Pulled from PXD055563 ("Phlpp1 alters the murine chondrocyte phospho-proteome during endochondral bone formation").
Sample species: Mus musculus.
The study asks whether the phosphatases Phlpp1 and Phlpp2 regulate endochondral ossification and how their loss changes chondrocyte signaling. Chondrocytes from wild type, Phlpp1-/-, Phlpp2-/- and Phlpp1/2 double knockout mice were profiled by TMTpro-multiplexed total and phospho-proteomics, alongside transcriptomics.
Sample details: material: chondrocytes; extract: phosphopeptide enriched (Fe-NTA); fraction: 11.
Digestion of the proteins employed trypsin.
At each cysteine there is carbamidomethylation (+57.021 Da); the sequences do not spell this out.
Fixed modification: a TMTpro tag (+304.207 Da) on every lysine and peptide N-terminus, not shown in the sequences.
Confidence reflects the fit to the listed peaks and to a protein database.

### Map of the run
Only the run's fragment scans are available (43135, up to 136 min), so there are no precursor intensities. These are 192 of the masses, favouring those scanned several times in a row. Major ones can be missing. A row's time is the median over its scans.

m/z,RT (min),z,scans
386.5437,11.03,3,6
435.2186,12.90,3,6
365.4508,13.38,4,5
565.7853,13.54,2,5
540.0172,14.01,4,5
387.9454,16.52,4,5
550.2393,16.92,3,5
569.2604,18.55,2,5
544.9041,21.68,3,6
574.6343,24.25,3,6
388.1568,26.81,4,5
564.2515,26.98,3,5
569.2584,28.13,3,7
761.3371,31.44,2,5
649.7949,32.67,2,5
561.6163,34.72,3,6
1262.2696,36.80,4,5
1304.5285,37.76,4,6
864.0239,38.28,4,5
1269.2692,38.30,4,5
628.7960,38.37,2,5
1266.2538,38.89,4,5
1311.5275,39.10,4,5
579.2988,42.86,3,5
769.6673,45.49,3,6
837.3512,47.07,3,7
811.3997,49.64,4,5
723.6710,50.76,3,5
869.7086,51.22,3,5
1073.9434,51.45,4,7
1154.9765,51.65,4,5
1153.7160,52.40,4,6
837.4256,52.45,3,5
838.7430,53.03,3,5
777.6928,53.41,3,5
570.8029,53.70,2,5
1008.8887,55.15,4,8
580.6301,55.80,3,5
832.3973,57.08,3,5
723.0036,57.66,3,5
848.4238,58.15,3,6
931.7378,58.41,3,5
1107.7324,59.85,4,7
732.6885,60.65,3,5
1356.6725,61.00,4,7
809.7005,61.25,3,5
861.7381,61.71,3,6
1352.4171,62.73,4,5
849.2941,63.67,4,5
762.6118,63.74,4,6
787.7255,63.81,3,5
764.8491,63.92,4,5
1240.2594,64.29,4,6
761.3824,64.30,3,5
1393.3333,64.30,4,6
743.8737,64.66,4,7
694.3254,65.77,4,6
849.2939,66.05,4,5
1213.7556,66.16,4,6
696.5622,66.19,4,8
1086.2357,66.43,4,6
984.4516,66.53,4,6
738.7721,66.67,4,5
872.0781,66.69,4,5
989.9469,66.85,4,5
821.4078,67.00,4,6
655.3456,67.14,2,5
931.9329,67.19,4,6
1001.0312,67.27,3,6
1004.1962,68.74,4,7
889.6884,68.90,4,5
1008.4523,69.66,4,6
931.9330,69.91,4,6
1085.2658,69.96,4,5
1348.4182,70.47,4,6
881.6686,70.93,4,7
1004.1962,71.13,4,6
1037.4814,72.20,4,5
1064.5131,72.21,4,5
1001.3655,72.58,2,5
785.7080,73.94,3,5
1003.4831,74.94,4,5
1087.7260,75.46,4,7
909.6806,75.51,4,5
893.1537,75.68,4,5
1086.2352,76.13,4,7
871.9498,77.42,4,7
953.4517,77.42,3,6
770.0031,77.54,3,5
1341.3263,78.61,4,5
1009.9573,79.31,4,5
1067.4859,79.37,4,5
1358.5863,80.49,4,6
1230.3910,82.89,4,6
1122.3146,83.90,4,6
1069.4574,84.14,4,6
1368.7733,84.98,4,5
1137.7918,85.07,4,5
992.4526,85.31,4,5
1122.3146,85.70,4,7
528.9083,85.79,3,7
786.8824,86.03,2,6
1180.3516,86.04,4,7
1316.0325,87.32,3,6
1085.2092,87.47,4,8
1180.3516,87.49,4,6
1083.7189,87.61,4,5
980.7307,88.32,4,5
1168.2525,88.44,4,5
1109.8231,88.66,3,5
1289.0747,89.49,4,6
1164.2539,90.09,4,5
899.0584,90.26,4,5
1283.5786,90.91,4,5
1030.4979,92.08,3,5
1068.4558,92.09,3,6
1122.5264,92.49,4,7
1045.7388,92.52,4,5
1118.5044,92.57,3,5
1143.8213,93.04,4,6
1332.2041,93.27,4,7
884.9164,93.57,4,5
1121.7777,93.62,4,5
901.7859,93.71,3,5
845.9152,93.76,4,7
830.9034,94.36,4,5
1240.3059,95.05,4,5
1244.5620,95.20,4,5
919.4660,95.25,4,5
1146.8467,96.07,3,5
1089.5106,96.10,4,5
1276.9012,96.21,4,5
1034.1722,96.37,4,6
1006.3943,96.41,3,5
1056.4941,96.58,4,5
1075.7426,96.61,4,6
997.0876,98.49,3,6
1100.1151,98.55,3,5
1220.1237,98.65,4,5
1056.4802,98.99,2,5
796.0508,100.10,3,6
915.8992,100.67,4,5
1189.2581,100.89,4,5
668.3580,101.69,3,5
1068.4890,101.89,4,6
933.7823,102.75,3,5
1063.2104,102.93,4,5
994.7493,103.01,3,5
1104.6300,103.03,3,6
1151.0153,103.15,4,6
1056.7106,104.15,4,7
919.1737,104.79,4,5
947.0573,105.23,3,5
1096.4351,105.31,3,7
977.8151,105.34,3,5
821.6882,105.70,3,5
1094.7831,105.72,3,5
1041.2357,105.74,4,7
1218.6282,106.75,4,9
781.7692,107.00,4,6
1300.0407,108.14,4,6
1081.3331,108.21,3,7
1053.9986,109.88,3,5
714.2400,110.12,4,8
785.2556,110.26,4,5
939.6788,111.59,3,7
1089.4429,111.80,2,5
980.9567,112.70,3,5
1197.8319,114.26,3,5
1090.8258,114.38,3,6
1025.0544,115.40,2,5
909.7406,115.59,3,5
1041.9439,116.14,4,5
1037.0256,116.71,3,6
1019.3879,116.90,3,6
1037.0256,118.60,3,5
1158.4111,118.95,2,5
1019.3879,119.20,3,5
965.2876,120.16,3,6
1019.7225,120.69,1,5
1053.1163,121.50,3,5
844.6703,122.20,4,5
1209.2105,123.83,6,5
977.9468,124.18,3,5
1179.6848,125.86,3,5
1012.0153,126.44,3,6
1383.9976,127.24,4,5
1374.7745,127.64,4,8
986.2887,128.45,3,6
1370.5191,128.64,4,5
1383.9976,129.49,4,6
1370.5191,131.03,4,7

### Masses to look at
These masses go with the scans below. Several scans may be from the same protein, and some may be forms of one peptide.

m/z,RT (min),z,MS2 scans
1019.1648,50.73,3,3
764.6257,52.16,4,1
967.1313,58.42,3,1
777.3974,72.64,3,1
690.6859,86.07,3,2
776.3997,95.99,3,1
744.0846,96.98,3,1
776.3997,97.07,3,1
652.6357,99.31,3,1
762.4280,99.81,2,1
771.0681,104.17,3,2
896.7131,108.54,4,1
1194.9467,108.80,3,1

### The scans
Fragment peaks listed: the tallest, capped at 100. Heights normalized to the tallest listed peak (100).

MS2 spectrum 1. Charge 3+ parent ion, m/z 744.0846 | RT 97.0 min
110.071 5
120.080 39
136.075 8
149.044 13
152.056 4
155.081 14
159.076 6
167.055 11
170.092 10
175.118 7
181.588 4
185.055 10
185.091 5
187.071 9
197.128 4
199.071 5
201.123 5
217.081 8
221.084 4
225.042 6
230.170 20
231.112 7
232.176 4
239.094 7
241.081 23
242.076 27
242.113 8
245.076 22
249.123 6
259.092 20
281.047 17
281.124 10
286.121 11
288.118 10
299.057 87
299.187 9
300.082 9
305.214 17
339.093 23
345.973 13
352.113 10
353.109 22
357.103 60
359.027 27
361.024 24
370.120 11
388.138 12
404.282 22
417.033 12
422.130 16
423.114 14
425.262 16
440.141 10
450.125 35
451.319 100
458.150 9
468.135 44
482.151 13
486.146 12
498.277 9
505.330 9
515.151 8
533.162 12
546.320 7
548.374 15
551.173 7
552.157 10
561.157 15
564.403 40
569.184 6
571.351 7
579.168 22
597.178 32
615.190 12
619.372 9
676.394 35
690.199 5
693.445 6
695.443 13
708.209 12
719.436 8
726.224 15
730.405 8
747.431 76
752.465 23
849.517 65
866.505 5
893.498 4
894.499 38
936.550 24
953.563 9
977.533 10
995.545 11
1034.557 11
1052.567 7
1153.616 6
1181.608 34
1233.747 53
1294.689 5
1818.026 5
Fragment ions: 120.080 = imm F; 242.113 = internal-SPG; 286.121 = internal-PGM; 288.118 = internal-TGE; 305.214 = cleaved tag; 404.282 = b1; 425.262 = y5++; 451.319 = y1; 505.330 = b2; 564.403 = y2; 619.372 = b3; 676.394 = b4; 695.443 = y3; 719.436 = a5; 730.405 = b5-NH3; 747.431 = b5; 752.465 = y4; 849.517 = y5; 866.505 = a6; 894.499 = b6; 936.550 = y6; 977.533 = b7-H2O; 995.545 = b7; 1034.557 = b8-H2O; 1052.567 = b8; 1153.616 = a9; 1181.608 = b9; 1294.689 = b10
Likeliest peptide: VTNGAFTGEISPGMIK, probability 99%

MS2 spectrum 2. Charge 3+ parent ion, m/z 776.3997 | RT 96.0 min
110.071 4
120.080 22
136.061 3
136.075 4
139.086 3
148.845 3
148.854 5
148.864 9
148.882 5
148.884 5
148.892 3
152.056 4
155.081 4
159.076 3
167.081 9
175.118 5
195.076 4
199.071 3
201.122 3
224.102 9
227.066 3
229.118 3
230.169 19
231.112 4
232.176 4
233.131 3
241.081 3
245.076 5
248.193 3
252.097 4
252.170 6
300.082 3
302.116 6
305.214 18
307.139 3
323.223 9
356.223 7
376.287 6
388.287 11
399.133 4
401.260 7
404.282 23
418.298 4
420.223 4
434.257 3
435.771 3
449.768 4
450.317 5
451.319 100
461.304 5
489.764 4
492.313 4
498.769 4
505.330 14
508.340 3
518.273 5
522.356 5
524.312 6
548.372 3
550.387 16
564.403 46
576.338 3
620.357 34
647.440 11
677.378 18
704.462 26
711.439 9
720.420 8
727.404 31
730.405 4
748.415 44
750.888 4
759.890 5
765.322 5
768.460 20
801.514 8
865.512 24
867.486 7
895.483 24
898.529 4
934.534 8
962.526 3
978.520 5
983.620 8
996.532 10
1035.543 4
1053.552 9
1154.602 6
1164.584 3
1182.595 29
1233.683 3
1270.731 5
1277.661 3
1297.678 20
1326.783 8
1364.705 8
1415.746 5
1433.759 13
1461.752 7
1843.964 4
Against scan 1, this peptide measures about 96.95 Da heavier. The peaks in common include scan 1's b1, b2, y1 and y2.
Fragment ions: 120.080 = imm F; 155.081 = internal-PG; 159.076 = internal-TG; 302.116 = internal-PGM(ox); 305.214 = cleaved tag; 356.223 = y3++; 376.287 = a1; 404.282 = b1; 451.319 = y1; 505.330 = b2; 524.312 = y7-H3PO4++; 564.403 = y2; 620.357 = b3; 647.440 = y3-CH4SO; 677.378 = b4; 704.462 = y4-CH4SO; 711.439 = y3; 720.420 = a5; 730.405 = b5-H2O; 748.415 = b5; 768.460 = y4; 801.514 = y5-CH4SO; 865.512 = y5; 867.486 = a6; 895.483 = b6; 934.534 = y6-H3PO4; 978.520 = b7-H2O; 996.532 = b7; 1035.543 = b8-H2O; 1053.552 = b8; 1154.602 = a9; 1164.584 = b9-H2O; 1182.595 = b9; 1233.683 = y9-H3PO4; 1277.661 = b10-H2O; 1364.705 = b11-H3PO4; 1461.752 = b12-H3PO4
Likeliest peptide: VTN(deam)GAFTGEIS(ph)PGM(ox)IK, probability 90%

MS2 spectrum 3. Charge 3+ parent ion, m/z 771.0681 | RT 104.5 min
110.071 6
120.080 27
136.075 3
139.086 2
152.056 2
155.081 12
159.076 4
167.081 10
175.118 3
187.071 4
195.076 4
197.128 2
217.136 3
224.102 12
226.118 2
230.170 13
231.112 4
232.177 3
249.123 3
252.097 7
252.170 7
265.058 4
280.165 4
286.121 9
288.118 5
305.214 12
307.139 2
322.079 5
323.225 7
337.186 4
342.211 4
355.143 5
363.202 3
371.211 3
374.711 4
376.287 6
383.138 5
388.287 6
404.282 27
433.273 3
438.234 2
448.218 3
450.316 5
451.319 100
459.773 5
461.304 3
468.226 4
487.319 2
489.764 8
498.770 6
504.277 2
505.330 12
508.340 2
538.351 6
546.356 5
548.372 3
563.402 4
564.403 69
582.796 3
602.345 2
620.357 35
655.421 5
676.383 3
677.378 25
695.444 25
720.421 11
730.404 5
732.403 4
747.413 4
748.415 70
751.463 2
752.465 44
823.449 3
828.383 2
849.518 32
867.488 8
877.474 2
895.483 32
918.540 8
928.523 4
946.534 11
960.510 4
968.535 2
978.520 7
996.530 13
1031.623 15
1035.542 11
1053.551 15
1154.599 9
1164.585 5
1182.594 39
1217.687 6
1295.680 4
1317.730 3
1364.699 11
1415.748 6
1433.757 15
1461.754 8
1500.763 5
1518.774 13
Relative to scan 2, the neutral mass is about 15.99 Da lighter. Recurring here: that scan's b1, b2, b3, b4, b5, b6, y1 and y2. Shifted by that mass: scan 2's y3 to 695.444, y4 to 752.465, y5 to 849.518.
Fragment ions: 120.080 = imm F; 155.081 = internal-PG; 159.076 = internal-GE-CO; 187.071 = internal-GE; 286.121 = internal-PGM; 305.214 = cleaved tag; 376.287 = a1; 404.282 = b1; 451.319 = y1; 459.773 = y6-H2O++; 487.319 = b2-H2O; 505.330 = b2; 564.403 = y2; 602.345 = b3-H2O; 620.357 = b3; 677.378 = b4; 695.444 = y3; 720.421 = a5; 730.404 = b5-H2O; 748.415 = b5; 752.465 = y4; 849.518 = y5; 867.488 = a6; 877.474 = b6-H2O; 895.483 = b6; 918.540 = y6-H2O; 978.520 = b7-H3PO4; 1031.623 = y7-H2O; 1035.542 = b8-H3PO4; 1164.585 = b9-H3PO4; 1217.687 = y9-H2O; 1364.699 = b11-H3PO4; 1461.754 = b12-H3PO4; 1518.774 = b13-H3PO4
Likeliest peptide: VTN(deam)GAFT(ph)GEISPGMIK, probability 85% / anything else, probability 15%

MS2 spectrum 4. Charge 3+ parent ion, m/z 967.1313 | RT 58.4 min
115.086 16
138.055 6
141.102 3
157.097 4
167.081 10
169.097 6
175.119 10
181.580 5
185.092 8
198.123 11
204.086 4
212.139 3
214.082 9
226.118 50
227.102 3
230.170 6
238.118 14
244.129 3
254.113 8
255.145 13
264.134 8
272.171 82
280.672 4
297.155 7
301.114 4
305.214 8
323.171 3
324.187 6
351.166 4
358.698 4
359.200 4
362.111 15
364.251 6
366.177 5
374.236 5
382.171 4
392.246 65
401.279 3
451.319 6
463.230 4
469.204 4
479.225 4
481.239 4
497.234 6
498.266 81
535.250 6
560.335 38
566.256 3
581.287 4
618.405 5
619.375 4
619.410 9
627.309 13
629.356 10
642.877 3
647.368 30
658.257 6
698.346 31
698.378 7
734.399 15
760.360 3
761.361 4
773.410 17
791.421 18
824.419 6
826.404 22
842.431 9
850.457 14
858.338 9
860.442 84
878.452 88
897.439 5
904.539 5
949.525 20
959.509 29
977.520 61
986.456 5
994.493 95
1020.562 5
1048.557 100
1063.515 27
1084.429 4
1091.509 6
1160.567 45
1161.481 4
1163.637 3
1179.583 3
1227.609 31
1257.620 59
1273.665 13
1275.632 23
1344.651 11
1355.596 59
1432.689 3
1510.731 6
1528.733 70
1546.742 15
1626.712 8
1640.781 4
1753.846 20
Fragment ions: 141.102 = internal-PA-CO; 157.097 = internal-PS-CO; 167.081 = internal-PS-H2O; 169.097 = internal-PA; 175.119 = y1; 185.092 = internal-PS; 198.123 = internal-PQ-CO; 226.118 = internal-PQ; 227.102 = internal-EP; 244.129 = internal-GSV; 255.145 = y2-NH3; 272.171 = y2; 297.155 = internal-APQ; 305.214 = cleaved tag; 323.171 = internal-PQP; 362.111 = internal-PPS(ph); 364.251 = a1; 392.246 = b1; 481.239 = y4-NH3; 497.234 = internal-PQPSS; 498.266 = y4; 560.335 = b3; 619.375 = a4; 627.309 = y5; 629.356 = b4-H2O; 647.368 = b4; 658.257 = internal-PPS(ph)PAQ; 698.346 = y6; 734.399 = b5; 773.410 = b6-H2O; 791.421 = b6; 826.404 = y7; 850.457 = a7; 860.442 = b7-H2O; 878.452 = b7; 897.439 = y8; 949.525 = a8; 959.509 = b8-H2O; 977.520 = b8; 994.493 = y9; 1020.562 = a9; 1048.557 = b9; 1063.515 = y10-H3PO4; 1160.567 = y11-H3PO4; 1161.481 = y10; 1257.620 = y12-H3PO4; 1273.665 = b11; 1344.651 = y13-H3PO4; 1355.596 = y12; 1528.733 = y15-H3PO4; 1626.712 = y15; 1753.846 = y17-H3PO4
Likeliest peptide: SPASSGSVAPQPSSPPS(ph)PAQAEPEPR, probability 99%

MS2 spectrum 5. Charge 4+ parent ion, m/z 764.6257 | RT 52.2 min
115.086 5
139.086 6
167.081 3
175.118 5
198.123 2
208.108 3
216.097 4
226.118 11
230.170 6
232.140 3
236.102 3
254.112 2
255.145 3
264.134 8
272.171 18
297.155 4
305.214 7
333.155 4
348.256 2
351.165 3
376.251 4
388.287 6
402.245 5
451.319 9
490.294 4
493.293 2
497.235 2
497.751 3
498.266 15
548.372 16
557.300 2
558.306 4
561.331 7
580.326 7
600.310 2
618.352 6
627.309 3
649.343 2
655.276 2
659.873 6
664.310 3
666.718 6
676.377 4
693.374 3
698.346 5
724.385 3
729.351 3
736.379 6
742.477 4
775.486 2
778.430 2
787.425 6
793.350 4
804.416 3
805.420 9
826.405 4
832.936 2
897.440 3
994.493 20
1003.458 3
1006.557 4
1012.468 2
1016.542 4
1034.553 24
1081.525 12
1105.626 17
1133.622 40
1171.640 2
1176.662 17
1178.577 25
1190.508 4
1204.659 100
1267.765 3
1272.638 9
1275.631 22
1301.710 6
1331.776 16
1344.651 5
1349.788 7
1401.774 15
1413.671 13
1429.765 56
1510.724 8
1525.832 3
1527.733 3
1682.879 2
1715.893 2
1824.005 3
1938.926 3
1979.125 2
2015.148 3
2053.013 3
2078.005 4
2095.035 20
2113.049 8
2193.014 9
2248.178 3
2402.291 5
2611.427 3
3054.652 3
Relative to scan 4, the neutral mass is about 156.10 Da heavier. Recurring here: that scan's y1, y2, y4, y5, y6, y7, y8 and y9. Moved by the same mass: that scan's b7 to 1034.553 (b8 here), b8 to 1133.622 (b9 here), b9 to 1204.659 (b10 here), b11 to 1429.765 (b12 here).
Fragment ions: 175.118 = y1; 198.123 = internal-PQ-CO; 226.118 = internal-PQ; 255.145 = y2-NH3; 272.171 = y2; 297.155 = internal-APQ; 305.214 = cleaved tag; 497.235 = internal-PAQAE; 497.751 = y9++; 498.266 = y4; 558.306 = b9-H2O++; 627.309 = y5; 698.346 = y6; 826.405 = y7; 897.440 = y8; 994.493 = y9; 1006.557 = a8; 1016.542 = b8-H2O; 1034.553 = b8; 1081.525 = y10; 1105.626 = a9; 1133.622 = b9; 1176.662 = a10; 1178.577 = y11; 1204.659 = b10; 1275.631 = y12; 1301.710 = b11; 1344.651 = y13-H3PO4; 1401.774 = a12; 1429.765 = b12; 1682.879 = b15-H3PO4
Likeliest peptide: RSPASSGSVAPQPSS(ph)PPSPAQAEPEPR, probability 90% / RSPASSGSVAPQPS(ph)SPPSPAQAEPEPR, probability 10%
The fragments leave the site open.

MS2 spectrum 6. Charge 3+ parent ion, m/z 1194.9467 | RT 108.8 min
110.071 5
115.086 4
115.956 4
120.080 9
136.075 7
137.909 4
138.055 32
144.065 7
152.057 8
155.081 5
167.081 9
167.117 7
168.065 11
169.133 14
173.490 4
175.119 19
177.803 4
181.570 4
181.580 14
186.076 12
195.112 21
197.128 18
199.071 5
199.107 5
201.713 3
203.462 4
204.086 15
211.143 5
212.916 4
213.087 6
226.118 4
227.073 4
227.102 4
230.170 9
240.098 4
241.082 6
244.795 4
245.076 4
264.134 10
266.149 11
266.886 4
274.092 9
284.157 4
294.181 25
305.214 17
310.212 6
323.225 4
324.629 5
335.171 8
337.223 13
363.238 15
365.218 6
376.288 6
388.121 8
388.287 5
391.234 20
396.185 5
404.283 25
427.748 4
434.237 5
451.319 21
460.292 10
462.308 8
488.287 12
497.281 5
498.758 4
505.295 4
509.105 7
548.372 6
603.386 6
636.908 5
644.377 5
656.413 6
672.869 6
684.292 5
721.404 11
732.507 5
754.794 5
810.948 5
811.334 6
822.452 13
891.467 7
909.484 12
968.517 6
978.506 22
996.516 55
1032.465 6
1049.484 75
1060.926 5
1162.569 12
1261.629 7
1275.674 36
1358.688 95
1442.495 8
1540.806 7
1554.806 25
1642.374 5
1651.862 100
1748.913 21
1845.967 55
Fragment ions: 155.081 = internal-PG; 167.117 = internal-PP-CO; 169.133 = internal-VP-CO; 175.119 = y1; 195.112 = internal-PP; 197.128 = internal-VP; 211.143 = internal-PL; 266.149 = internal-PPA; 294.181 = internal-VPP; 305.214 = cleaved tag; 310.212 = internal-PVL; 365.218 = internal-PPAV; 376.288 = a1; 391.234 = internal-VPPP; 404.283 = b1; 488.287 = internal-PPPPV; 603.386 = internal-PPVPVL; 721.404 = b4; 822.452 = b5; 891.467 = b6-H2O; 909.484 = b6; 968.517 = a7; 978.506 = b7-H2O; 996.516 = b7; 1032.465 = y10-NH3; 1049.484 = y10; 1162.569 = y11; 1261.629 = y12; 1275.674 = b10-H3PO4; 1358.688 = y13; 1540.806 = b13-H3PO4; 1554.806 = y15; 1651.862 = y16; 1748.913 = y17; 1845.967 = y18
Likeliest peptide: VSTETSSPLS(ph)PPAVPPPPVPVLPGTSSSQTER, probability 98%

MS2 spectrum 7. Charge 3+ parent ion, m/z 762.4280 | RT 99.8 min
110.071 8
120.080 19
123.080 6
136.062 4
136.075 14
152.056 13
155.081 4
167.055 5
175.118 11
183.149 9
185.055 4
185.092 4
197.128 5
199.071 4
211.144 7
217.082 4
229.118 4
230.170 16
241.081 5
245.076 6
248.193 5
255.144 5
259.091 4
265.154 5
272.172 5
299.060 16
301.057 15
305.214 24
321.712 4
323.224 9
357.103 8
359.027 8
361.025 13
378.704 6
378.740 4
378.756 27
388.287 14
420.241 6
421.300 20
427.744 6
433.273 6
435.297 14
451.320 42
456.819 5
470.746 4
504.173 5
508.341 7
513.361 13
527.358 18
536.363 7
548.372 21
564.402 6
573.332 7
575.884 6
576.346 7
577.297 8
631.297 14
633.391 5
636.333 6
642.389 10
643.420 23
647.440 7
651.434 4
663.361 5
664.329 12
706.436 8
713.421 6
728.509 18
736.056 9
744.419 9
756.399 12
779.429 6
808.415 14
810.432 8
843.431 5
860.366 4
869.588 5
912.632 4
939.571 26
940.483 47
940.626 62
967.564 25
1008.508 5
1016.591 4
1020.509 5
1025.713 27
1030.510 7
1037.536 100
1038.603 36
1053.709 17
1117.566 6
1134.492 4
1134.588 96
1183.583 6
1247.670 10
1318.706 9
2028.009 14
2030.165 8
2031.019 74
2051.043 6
Fragment ions: 155.081 = internal-GP; 175.118 = y1; 183.149 = internal-LP-CO; 185.092 = internal-PS; 211.144 = internal-LP; 255.144 = y2-NH3; 272.172 = y2; 305.214 = cleaved tag; 378.704 = y7++; 378.756 = b4-H3PO4++; 427.744 = b4++; 435.297 = b5-H3PO4++; 470.746 = y9++; 527.358 = b7-H3PO4++; 575.884 = b8-H3PO4++; 576.346 = b7++; 577.297 = internal-PPPSPT; 643.420 = b3-H3PO4; 756.399 = y7; 843.431 = y8; 869.588 = b5-H3PO4; 939.571 = a5; 940.483 = y9; 940.626 = b6-H3PO4; 967.564 = b5; 1020.509 = y10-NH3; 1037.536 = y10; 1038.603 = b6; 1053.709 = b7-H3PO4; 1117.566 = y11-NH3; 1134.588 = y11; 1247.670 = y12; 1318.706 = y13
Likeliest peptide: RLS(ph)LLALPPPSPTTQGPR, probability 99%

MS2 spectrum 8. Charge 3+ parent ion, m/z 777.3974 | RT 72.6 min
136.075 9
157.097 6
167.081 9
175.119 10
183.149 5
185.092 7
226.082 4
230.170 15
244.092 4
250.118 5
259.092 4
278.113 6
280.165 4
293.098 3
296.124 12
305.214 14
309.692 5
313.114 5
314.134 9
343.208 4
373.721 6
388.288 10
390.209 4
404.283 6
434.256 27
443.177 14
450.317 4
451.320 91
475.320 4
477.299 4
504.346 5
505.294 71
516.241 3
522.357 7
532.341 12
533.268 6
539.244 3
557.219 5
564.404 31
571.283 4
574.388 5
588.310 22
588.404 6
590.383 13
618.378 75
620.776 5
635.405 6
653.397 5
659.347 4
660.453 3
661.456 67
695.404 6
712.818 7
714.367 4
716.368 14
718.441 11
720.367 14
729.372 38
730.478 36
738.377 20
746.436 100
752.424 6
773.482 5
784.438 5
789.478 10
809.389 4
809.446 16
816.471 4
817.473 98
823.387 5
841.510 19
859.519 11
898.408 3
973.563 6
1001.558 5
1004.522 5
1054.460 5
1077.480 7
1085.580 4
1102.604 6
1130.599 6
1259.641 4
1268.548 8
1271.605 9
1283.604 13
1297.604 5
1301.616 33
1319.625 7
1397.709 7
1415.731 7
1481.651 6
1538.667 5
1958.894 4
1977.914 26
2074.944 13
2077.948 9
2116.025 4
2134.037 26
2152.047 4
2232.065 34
Fragment ions: 157.097 = internal-PS-CO; 167.081 = internal-PS-H2O; 185.092 = internal-PS; 226.082 = internal-EN-H2O; 244.092 = internal-EN; 259.092 = internal-EE; 296.124 = internal-PSE-H2O; 305.214 = cleaved tag; 314.134 = internal-PSE; 434.256 = b1; 443.177 = internal-PSEE; 451.320 = y1; 477.299 = a2; 505.294 = b2; 557.219 = internal-PSEEN; 564.404 = y2; 590.383 = a3; 618.378 = b3; 661.456 = y3; 718.441 = a4; 730.478 = y4-H3PO4; 746.436 = b4; 789.478 = a5; 817.473 = b5; 859.519 = y5-H3PO4; 973.563 = y6-H3PO4; 1001.558 = b7; 1102.604 = y7-H3PO4; 1130.599 = b8; 1259.641 = b9; 1415.731 = y10-H3PO4
Likeliest peptide: EAIQAPSEENES(ph)PLK, probability 99%

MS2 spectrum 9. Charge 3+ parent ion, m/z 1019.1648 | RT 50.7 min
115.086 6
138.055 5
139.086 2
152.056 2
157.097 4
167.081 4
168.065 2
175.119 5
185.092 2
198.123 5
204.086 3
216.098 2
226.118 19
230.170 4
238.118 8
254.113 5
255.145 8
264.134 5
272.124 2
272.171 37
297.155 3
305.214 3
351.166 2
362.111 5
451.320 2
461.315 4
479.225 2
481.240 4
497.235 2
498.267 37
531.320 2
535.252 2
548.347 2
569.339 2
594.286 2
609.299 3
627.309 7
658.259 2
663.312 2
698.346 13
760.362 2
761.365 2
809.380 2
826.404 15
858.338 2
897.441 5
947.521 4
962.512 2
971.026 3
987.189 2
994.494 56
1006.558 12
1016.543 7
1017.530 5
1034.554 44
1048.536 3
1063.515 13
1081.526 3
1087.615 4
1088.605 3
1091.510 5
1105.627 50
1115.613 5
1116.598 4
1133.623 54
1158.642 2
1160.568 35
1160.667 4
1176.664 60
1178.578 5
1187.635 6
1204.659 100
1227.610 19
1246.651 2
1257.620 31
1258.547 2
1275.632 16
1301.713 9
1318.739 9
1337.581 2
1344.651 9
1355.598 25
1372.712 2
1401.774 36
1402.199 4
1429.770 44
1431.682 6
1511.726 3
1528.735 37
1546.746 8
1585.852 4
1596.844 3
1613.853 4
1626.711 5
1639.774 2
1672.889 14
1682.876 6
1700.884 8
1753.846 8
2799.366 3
Same neutral mass as scan 5, in a different charge state. A modification may sit on another residue here, which would move the fragments between the two sites. Recurring here: scan 5's y1, y2, y4, y5, y6, y7, y8 and y9.
Fragment ions: 157.097 = internal-SP-CO; 167.081 = internal-SP-H2O; 175.119 = y1; 185.092 = internal-SP; 198.123 = internal-PQ-CO; 226.118 = internal-PQ; 254.113 = internal-PSS-H2O; 255.145 = y2-NH3; 272.124 = internal-PSS; 272.171 = y2; 297.155 = internal-APQ; 305.214 = cleaved tag; 362.111 = internal-PPS(ph); 461.315 = b1; 481.240 = y4-NH3; 497.235 = internal-PQPSS; 498.267 = y4; 531.320 = b2-NH3; 548.347 = b2; 594.286 = internal-PQPSSP; 609.299 = y5-H2O; 627.309 = y5; 658.259 = internal-PPS(ph)PAQ; 698.346 = y6; 809.380 = y7-NH3; 826.404 = y7; 897.441 = y8; 947.521 = b7; 994.494 = y9; 1006.558 = a8; 1016.543 = b8-H2O; 1017.530 = b8-NH3; 1034.554 = b8; 1063.515 = y10-H3PO4; 1105.627 = a9; 1115.613 = b9-H2O; 1116.598 = b9-NH3; 1133.623 = b9; 1160.568 = y11-H3PO4; 1176.664 = a10; 1187.635 = b10-NH3; 1204.659 = b10; 1257.620 = y12-H3PO4; 1258.547 = y11; 1301.713 = b11; 1337.581 = y12-H2O; 1344.651 = y13-H3PO4; 1355.598 = y12; 1401.774 = a12; 1429.770 = b12; 1431.682 = y14-H3PO4; 1528.735 = y15-H3PO4; 1585.852 = a14; 1613.853 = b14; 1626.711 = y15; 1672.889 = a15; 1682.876 = b15-H2O; 1700.884 = b15; 1753.846 = y17-H3PO4
Likeliest peptide: RSPASSGSVAPQPSSPPS(ph)PAQAEPEPR, probability 98%

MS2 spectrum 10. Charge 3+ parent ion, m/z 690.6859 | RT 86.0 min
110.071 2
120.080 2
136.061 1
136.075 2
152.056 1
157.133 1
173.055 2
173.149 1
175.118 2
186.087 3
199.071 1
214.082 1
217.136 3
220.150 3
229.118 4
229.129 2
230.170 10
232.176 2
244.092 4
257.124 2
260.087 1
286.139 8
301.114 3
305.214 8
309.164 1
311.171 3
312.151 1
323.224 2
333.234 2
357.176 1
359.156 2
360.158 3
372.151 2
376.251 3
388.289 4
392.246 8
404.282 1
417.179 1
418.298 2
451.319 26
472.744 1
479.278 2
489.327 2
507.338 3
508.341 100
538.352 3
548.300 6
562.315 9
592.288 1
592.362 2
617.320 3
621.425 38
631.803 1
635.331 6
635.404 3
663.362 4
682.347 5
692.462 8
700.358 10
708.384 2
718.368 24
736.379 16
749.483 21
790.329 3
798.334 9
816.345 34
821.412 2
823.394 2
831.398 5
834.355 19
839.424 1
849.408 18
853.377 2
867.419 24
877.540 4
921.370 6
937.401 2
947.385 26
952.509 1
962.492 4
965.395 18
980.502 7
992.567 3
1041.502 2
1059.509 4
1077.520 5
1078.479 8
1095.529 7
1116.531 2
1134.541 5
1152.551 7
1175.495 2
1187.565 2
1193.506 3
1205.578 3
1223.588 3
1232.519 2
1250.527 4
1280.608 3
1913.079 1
Fragment ions: 173.055 = internal-DG; 186.087 = internal-GAG; 229.118 = internal-LD; 244.092 = internal-DGA; 257.124 = internal-GAGA; 286.139 = internal-LDG; 301.114 = internal-DGAG; 305.214 = cleaved tag; 357.176 = internal-LDGA; 360.158 = internal-MLD; 392.246 = b1; 417.179 = internal-MLDG; 451.319 = y1; 479.278 = b2; 508.341 = y2; 548.300 = b3-H3PO4; 621.425 = y3; 635.331 = b4-H3PO4; 692.462 = y4; 736.379 = b5-H3PO4; 749.483 = y5; 816.345 = b5-H2O; 831.398 = y14-NH3++; 834.355 = b5; 867.419 = b6-H3PO4; 877.540 = y7; 937.401 = a6; 947.385 = b6-H2O; 965.395 = b6; 980.502 = b7-H3PO4; 992.567 = y8; 1078.479 = b7; 1095.529 = b8-H3PO4; 1152.551 = b9-H3PO4; 1175.495 = b8-H2O; 1193.506 = b8; 1223.588 = b10-H3PO4; 1232.519 = b9-H2O; 1250.527 = b9; 1280.608 = b11-H3PO4
Likeliest peptide: SSS(ph)STMLDGAGALGK, probability 90% / SSSS(ph)TMLDGAGALGK, probability 5%
The fragments leave the site open.

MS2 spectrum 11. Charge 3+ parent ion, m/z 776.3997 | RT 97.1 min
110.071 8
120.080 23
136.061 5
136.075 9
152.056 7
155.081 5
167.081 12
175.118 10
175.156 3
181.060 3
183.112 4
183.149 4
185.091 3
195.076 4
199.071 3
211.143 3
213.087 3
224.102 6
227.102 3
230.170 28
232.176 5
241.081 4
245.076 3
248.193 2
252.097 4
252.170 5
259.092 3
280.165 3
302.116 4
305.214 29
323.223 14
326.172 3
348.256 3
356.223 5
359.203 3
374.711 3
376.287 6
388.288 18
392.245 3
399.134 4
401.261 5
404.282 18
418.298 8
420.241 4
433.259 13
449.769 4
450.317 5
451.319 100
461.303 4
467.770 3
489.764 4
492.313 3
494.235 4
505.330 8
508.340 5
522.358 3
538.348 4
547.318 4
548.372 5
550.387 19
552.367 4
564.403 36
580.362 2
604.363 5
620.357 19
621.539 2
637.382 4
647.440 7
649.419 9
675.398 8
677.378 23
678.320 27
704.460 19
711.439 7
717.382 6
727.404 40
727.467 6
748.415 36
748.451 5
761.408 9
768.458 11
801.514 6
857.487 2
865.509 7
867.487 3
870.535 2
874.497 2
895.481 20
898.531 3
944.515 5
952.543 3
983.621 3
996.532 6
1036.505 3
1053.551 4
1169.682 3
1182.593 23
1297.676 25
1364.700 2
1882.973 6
Same precursor as scan 2. A modification may sit on another residue here, which would move the fragments between the two sites. The peaks in common include scan 2's b5, b6, y1, y2, y3, y3++, y4 and y5.
Fragment ions: 120.080 = imm F; 302.116 = internal-PGM(ox); 305.214 = cleaved tag; 356.223 = y3++; 376.287 = a1; 401.261 = y5-CH4SO++; 404.282 = b1; 433.259 = y5++; 451.319 = y1; 467.770 = y6-H2O++; 505.330 = b2; 564.403 = y2; 620.357 = b3; 647.440 = y3-CH4SO; 677.378 = b4; 704.460 = y4-CH4SO; 711.439 = y3; 748.415 = b5; 768.458 = y4; 801.514 = y5-CH4SO; 865.509 = y5; 867.487 = a6; 895.481 = b6; 952.543 = y6; 1364.700 = b11-H3PO4
Likeliest peptide: VTN(deam)GAFT(ph)GEISPGM(ox)IK, probability 60% / anything else, probability 40%

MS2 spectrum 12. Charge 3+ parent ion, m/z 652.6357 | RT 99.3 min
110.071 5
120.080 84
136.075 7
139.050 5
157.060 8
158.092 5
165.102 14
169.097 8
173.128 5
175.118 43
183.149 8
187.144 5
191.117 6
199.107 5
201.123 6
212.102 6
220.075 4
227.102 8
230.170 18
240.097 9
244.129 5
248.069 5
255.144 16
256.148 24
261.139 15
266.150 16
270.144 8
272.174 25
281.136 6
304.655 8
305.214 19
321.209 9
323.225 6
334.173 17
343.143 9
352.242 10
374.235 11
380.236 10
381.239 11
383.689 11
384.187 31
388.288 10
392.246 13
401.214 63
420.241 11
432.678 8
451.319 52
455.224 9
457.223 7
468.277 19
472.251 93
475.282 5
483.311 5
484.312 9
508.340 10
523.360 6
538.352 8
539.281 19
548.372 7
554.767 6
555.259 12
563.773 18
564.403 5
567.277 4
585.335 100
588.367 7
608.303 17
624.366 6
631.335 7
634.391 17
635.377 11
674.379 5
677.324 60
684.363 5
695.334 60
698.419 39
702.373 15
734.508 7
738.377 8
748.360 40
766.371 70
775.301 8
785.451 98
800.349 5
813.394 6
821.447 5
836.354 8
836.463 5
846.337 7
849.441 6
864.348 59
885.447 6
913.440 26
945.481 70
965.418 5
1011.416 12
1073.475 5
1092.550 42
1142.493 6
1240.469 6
Fragment ions: 120.080 = imm F; 158.092 = y1-NH3; 169.097 = internal-AP; 173.128 = internal-SL-CO; 175.118 = y1; 199.107 = internal-PE-CO; 201.123 = internal-SL; 220.075 = internal-CS-CO; 227.102 = internal-PE; 248.069 = internal-CS; 305.214 = cleaved tag; 384.187 = y3-NH3; 392.246 = b1; 401.214 = y3; 455.224 = y4-NH3; 472.251 = y4; 475.282 = b2-CH4SO; 539.281 = b2; 585.335 = y5; 608.303 = b3-H3PO4; 695.334 = b4-H3PO4; 698.419 = y6; 766.371 = b5-H3PO4; 775.301 = b4-H2O; 785.451 = y7; 800.349 = b5-CH4SO; 836.354 = a5; 846.337 = b5-H2O; 864.348 = b5; 913.440 = b6-H3PO4; 945.481 = y8; 1011.416 = b6; 1073.475 = b7-H3PO4; 1092.550 = y9; 1240.469 = b8-H2O
Likeliest peptide: SM(ox)S(ph)SAFCSLLAPER, probability 98%

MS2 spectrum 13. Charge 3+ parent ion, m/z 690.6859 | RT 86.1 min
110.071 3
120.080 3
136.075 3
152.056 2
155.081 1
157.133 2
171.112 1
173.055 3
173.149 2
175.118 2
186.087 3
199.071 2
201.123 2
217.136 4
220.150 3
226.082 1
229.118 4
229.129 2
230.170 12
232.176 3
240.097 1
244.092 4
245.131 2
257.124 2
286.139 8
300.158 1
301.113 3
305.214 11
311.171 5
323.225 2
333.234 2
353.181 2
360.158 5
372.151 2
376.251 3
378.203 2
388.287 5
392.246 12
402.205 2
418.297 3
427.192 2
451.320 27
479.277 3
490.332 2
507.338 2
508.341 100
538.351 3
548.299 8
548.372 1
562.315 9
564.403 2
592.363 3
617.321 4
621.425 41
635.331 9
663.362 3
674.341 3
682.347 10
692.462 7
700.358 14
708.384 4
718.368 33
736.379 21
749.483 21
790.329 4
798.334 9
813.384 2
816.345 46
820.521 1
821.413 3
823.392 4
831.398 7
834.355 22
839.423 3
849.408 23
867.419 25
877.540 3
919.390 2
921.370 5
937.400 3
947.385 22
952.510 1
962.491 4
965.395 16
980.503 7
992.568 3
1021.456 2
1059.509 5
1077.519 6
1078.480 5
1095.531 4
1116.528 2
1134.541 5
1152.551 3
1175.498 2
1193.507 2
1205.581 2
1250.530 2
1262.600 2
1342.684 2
The same precursor as scan 10 and at about the same time. The peaks in common include that scan's b9, y1, y2, y3, y4, y5, y7 and y8.
Fragment ions: 171.112 = internal-LG; 173.055 = internal-DG; 186.087 = internal-GAG; 201.123 = internal-LD-CO; 217.136 = internal-ML-CO; 229.118 = internal-LD; 244.092 = internal-DGA; 245.131 = internal-ML; 257.124 = internal-GAGA; 286.139 = internal-LDG; 301.113 = internal-DGAG; 305.214 = cleaved tag; 360.158 = internal-MLD; 392.246 = b1; 451.320 = y1; 479.277 = b2; 490.332 = y2-H2O; 508.341 = y2; 548.299 = b3-H3PO4; 621.425 = y3; 635.331 = b4-H3PO4; 692.462 = y4; 736.379 = b5-H3PO4; 749.483 = y5; 816.345 = b5-H2O; 820.521 = y6; 831.398 = y14-NH3++; 834.355 = b5; 867.419 = b6-H3PO4; 877.540 = y7; 937.400 = a6; 947.385 = b6-H2O; 965.395 = b6; 980.503 = b7-H3PO4; 992.568 = y8; 1078.480 = b7; 1095.531 = b8-H3PO4; 1152.551 = b9-H3PO4; 1175.498 = b8-H2O; 1193.507 = b8; 1250.530 = b9
Likeliest peptide: SSS(ph)STMLDGAGALGK, probability 90% / SSSS(ph)TMLDGAGALGK, probability 5%
The fragments leave the site open.

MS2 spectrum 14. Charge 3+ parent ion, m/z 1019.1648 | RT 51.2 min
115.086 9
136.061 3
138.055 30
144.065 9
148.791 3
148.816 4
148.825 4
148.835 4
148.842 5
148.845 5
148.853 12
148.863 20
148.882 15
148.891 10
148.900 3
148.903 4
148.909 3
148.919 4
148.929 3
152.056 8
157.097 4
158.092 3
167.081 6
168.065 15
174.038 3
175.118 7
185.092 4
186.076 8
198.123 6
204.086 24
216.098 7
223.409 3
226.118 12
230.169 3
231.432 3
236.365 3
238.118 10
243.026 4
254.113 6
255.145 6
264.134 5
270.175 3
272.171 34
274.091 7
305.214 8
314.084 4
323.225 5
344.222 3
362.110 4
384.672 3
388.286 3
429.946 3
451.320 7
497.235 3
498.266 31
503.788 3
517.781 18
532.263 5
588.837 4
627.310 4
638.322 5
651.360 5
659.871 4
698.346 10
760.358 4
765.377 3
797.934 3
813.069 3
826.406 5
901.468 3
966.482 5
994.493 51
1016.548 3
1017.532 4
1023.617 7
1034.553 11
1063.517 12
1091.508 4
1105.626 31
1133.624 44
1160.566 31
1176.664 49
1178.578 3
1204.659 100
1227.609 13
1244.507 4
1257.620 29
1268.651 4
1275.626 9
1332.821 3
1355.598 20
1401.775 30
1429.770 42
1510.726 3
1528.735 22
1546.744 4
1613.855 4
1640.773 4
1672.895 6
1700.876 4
The same precursor as scan 9 and at about the same time. Recurring here: scan 9's y1, y2, y4, y5, y6, y7, y9 and y12.
Fragment ions: 157.097 = internal-SP-CO; 158.092 = y1-NH3; 167.081 = internal-SP-H2O; 175.118 = y1; 185.092 = internal-SP; 198.123 = internal-PQ-CO; 226.118 = internal-PQ; 255.145 = y2-NH3; 272.171 = y2; 305.214 = cleaved tag; 362.110 = internal-PPS(ph); 497.235 = internal-PQPSS; 498.266 = y4; 517.781 = b8++; 532.263 = y10-H3PO4++; 627.310 = y5; 651.360 = b11++; 698.346 = y6; 826.406 = y7; 994.493 = y9; 1016.548 = b8-H2O; 1017.532 = b8-NH3; 1034.553 = b8; 1063.517 = y10-H3PO4; 1105.626 = a9; 1133.624 = b9; 1160.566 = y11-H3PO4; 1176.664 = a10; 1204.659 = b10; 1257.620 = y12-H3PO4; 1355.598 = y12; 1401.775 = a12; 1429.770 = b12; 1528.735 = y15-H3PO4; 1613.855 = b14; 1672.895 = a15; 1700.876 = b15
Likeliest peptide: RSPASSGSVAPQPSSPPS(ph)PAQAEPEPR, probability 98%

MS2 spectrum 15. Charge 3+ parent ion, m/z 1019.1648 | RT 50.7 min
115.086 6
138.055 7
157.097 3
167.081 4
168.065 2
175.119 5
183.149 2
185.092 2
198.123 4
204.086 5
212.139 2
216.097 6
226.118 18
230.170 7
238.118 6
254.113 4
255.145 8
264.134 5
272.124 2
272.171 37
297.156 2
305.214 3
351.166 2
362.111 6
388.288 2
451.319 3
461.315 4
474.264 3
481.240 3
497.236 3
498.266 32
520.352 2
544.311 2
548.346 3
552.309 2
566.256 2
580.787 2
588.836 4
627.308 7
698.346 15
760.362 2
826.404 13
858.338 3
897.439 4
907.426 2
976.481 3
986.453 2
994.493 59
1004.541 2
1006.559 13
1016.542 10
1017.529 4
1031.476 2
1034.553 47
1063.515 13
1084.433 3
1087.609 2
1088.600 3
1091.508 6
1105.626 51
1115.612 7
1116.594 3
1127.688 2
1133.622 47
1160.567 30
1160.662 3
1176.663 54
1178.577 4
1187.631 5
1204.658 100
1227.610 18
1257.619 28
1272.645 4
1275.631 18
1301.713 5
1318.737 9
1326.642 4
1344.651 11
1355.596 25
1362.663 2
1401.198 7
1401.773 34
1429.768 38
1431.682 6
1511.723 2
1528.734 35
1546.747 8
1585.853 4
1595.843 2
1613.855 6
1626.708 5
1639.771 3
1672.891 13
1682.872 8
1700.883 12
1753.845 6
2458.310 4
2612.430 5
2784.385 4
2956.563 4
The same precursor as scan 9 and at about the same time. Shared peaks include that scan's y4, y5, y6, y7, y8, y9, y12 and y15.
Fragment ions: 157.097 = internal-SP-CO; 167.081 = internal-SP-H2O; 175.119 = y1; 185.092 = internal-SP; 198.123 = internal-PQ-CO; 226.118 = internal-PQ; 254.113 = internal-PSS-H2O; 255.145 = y2-NH3; 272.124 = internal-PSS; 272.171 = y2; 297.156 = internal-APQ; 305.214 = cleaved tag; 362.111 = internal-PPS(ph); 461.315 = b1; 474.264 = b7++; 481.240 = y4-NH3; 497.236 = internal-PQPSS; 498.266 = y4; 520.352 = a2; 548.346 = b2; 580.787 = y11-H3PO4++; 627.308 = y5; 698.346 = y6; 826.404 = y7; 897.439 = y8; 976.481 = y9-H2O; 994.493 = y9; 1006.559 = a8; 1016.542 = b8-H2O; 1017.529 = b8-NH3; 1034.553 = b8; 1063.515 = y10-H3PO4; 1105.626 = a9; 1115.612 = b9-H2O; 1116.594 = b9-NH3; 1133.622 = b9; 1160.567 = y11-H3PO4; 1176.663 = a10; 1187.631 = b10-NH3; 1204.658 = b10; 1257.619 = y12-H3PO4; 1301.713 = b11; 1344.651 = y13-H3PO4; 1355.596 = y12; 1401.773 = a12; 1429.768 = b12; 1431.682 = y14-H3PO4; 1528.734 = y15-H3PO4; 1585.853 = a14; 1595.843 = b14-H2O; 1613.855 = b14; 1626.708 = y15; 1672.891 = a15; 1682.872 = b15-H2O; 1700.883 = b15; 1753.845 = y17-H3PO4
Likeliest peptide: RSPASSGSVAPQPSSPPS(ph)PAQAEPEPR, probability 99%

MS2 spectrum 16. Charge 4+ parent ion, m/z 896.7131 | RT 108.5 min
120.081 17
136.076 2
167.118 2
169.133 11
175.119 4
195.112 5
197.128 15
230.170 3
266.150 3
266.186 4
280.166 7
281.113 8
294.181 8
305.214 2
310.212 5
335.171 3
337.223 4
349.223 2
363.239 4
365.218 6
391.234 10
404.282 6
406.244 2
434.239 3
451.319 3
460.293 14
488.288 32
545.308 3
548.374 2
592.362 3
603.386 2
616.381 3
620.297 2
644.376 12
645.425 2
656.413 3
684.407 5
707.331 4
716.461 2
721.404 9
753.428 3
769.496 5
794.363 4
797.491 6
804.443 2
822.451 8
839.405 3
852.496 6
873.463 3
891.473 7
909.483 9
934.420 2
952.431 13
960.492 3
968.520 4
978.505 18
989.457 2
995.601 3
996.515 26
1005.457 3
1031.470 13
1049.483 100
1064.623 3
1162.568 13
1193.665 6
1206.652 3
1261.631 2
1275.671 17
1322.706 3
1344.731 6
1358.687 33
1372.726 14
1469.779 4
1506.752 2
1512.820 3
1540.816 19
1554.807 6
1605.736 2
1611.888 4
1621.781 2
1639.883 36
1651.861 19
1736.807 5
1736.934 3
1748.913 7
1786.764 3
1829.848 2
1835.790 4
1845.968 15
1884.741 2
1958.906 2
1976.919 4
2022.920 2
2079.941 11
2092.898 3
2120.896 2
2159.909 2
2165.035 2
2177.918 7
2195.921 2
Fragment ions: 167.118 = internal-PP-CO; 169.133 = internal-VP-CO; 175.119 = y1; 195.112 = internal-PP; 197.128 = internal-VP; 266.150 = internal-PPA; 294.181 = internal-VPP; 305.214 = cleaved tag; 310.212 = internal-PVL; 365.218 = internal-PPAV; 391.234 = internal-VPPP; 404.282 = b1; 488.288 = internal-PPPPV; 592.362 = b3; 603.386 = internal-PPVPVL; 620.297 = y5; 707.331 = y6; 721.404 = b4; 794.363 = y7; 804.443 = b5-H2O; 822.451 = b5; 891.473 = b6-H2O; 909.483 = b6; 934.420 = y9-H2O; 952.431 = y9; 968.520 = a7; 978.505 = b7-H2O; 996.515 = b7; 1031.470 = y10-H2O; 1049.483 = y10; 1162.568 = y11; 1206.652 = b9; 1261.631 = y12; 1275.671 = b10-H3PO4; 1358.687 = y13; 1372.726 = b11-H3PO4; 1469.779 = b12-H3PO4; 1540.816 = b13-H3PO4; 1554.807 = y15; 1639.883 = b14-H3PO4; 1651.861 = y16; 1736.934 = b15-H3PO4; 1748.913 = y17; 1845.968 = y18
Likeliest peptide: VSTETSSPLS(ph)PPAVPPPPVPVLPGTSSSQTER at M+1, probability 99%

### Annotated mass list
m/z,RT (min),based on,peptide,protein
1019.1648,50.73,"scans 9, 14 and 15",RSPASSGSVAPQPSSPPS(ph)PAQAEPEPR,Ighmbp2
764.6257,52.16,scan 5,RSPASSGSVAPQPSS(ph)PPSPAQAEPEPR (site uncertain),Ighmbp2
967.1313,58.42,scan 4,SPASSGSVAPQPSSPPS(ph)PAQAEPEPR,Ighmbp2
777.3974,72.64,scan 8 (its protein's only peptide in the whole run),EAIQAPSEENES(ph)PLK,Znf592 (rests on one peptide)
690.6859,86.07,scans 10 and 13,SSS(ph)STMLDGAGALGK (site uncertain),Pitpnm2
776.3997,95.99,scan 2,VTN(deam)GAFTGEIS(ph)PGM(ox)IK,Tpi1
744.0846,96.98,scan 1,VTNGAFTGEISPGMIK,Tpi1
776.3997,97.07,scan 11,VTN(deam)GAFT(ph)GEISPGM(ox)IK (uncertain),"Tpi1, if the peptide is right"
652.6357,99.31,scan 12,SM(ox)S(ph)SAFCSLLAPER,Rin1
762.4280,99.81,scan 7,RLS(ph)LLALPPPSPTTQGPR,Pitpnm2
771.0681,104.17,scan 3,VTN(deam)GAFT(ph)GEISPGMIK,Tpi1
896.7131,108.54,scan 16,VSTETSSPLS(ph)PPAVPPPPVPVLPGTSSSQTER at M+1,Rin1
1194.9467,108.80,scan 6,VSTETSSPLS(ph)PPAVPPPPVPVLPGTSSSQTER,Rin1

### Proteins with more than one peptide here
- Scans 4, 5, 9, 14 and 15: 2 peptides of DNA-binding protein SMUBP-2 (Ighmbp2, P40694). These scans cover residues 783-809 of its 993 residues.
- Scans 6, 12 and 16: 2 peptides of Ras and Rab interactor 1 (Rin1, Q921Q7). These scans cover residues 237-268 and 338-351 of its 763 residues.
- Scans 7, 10 and 13: 2 peptides of Membrane-associated phosphatidylinositol transfer protein 2 (Pitpnm2, Q6ZPQ6). These scans cover residues 686-700 and 856-873 of its 1335 residues.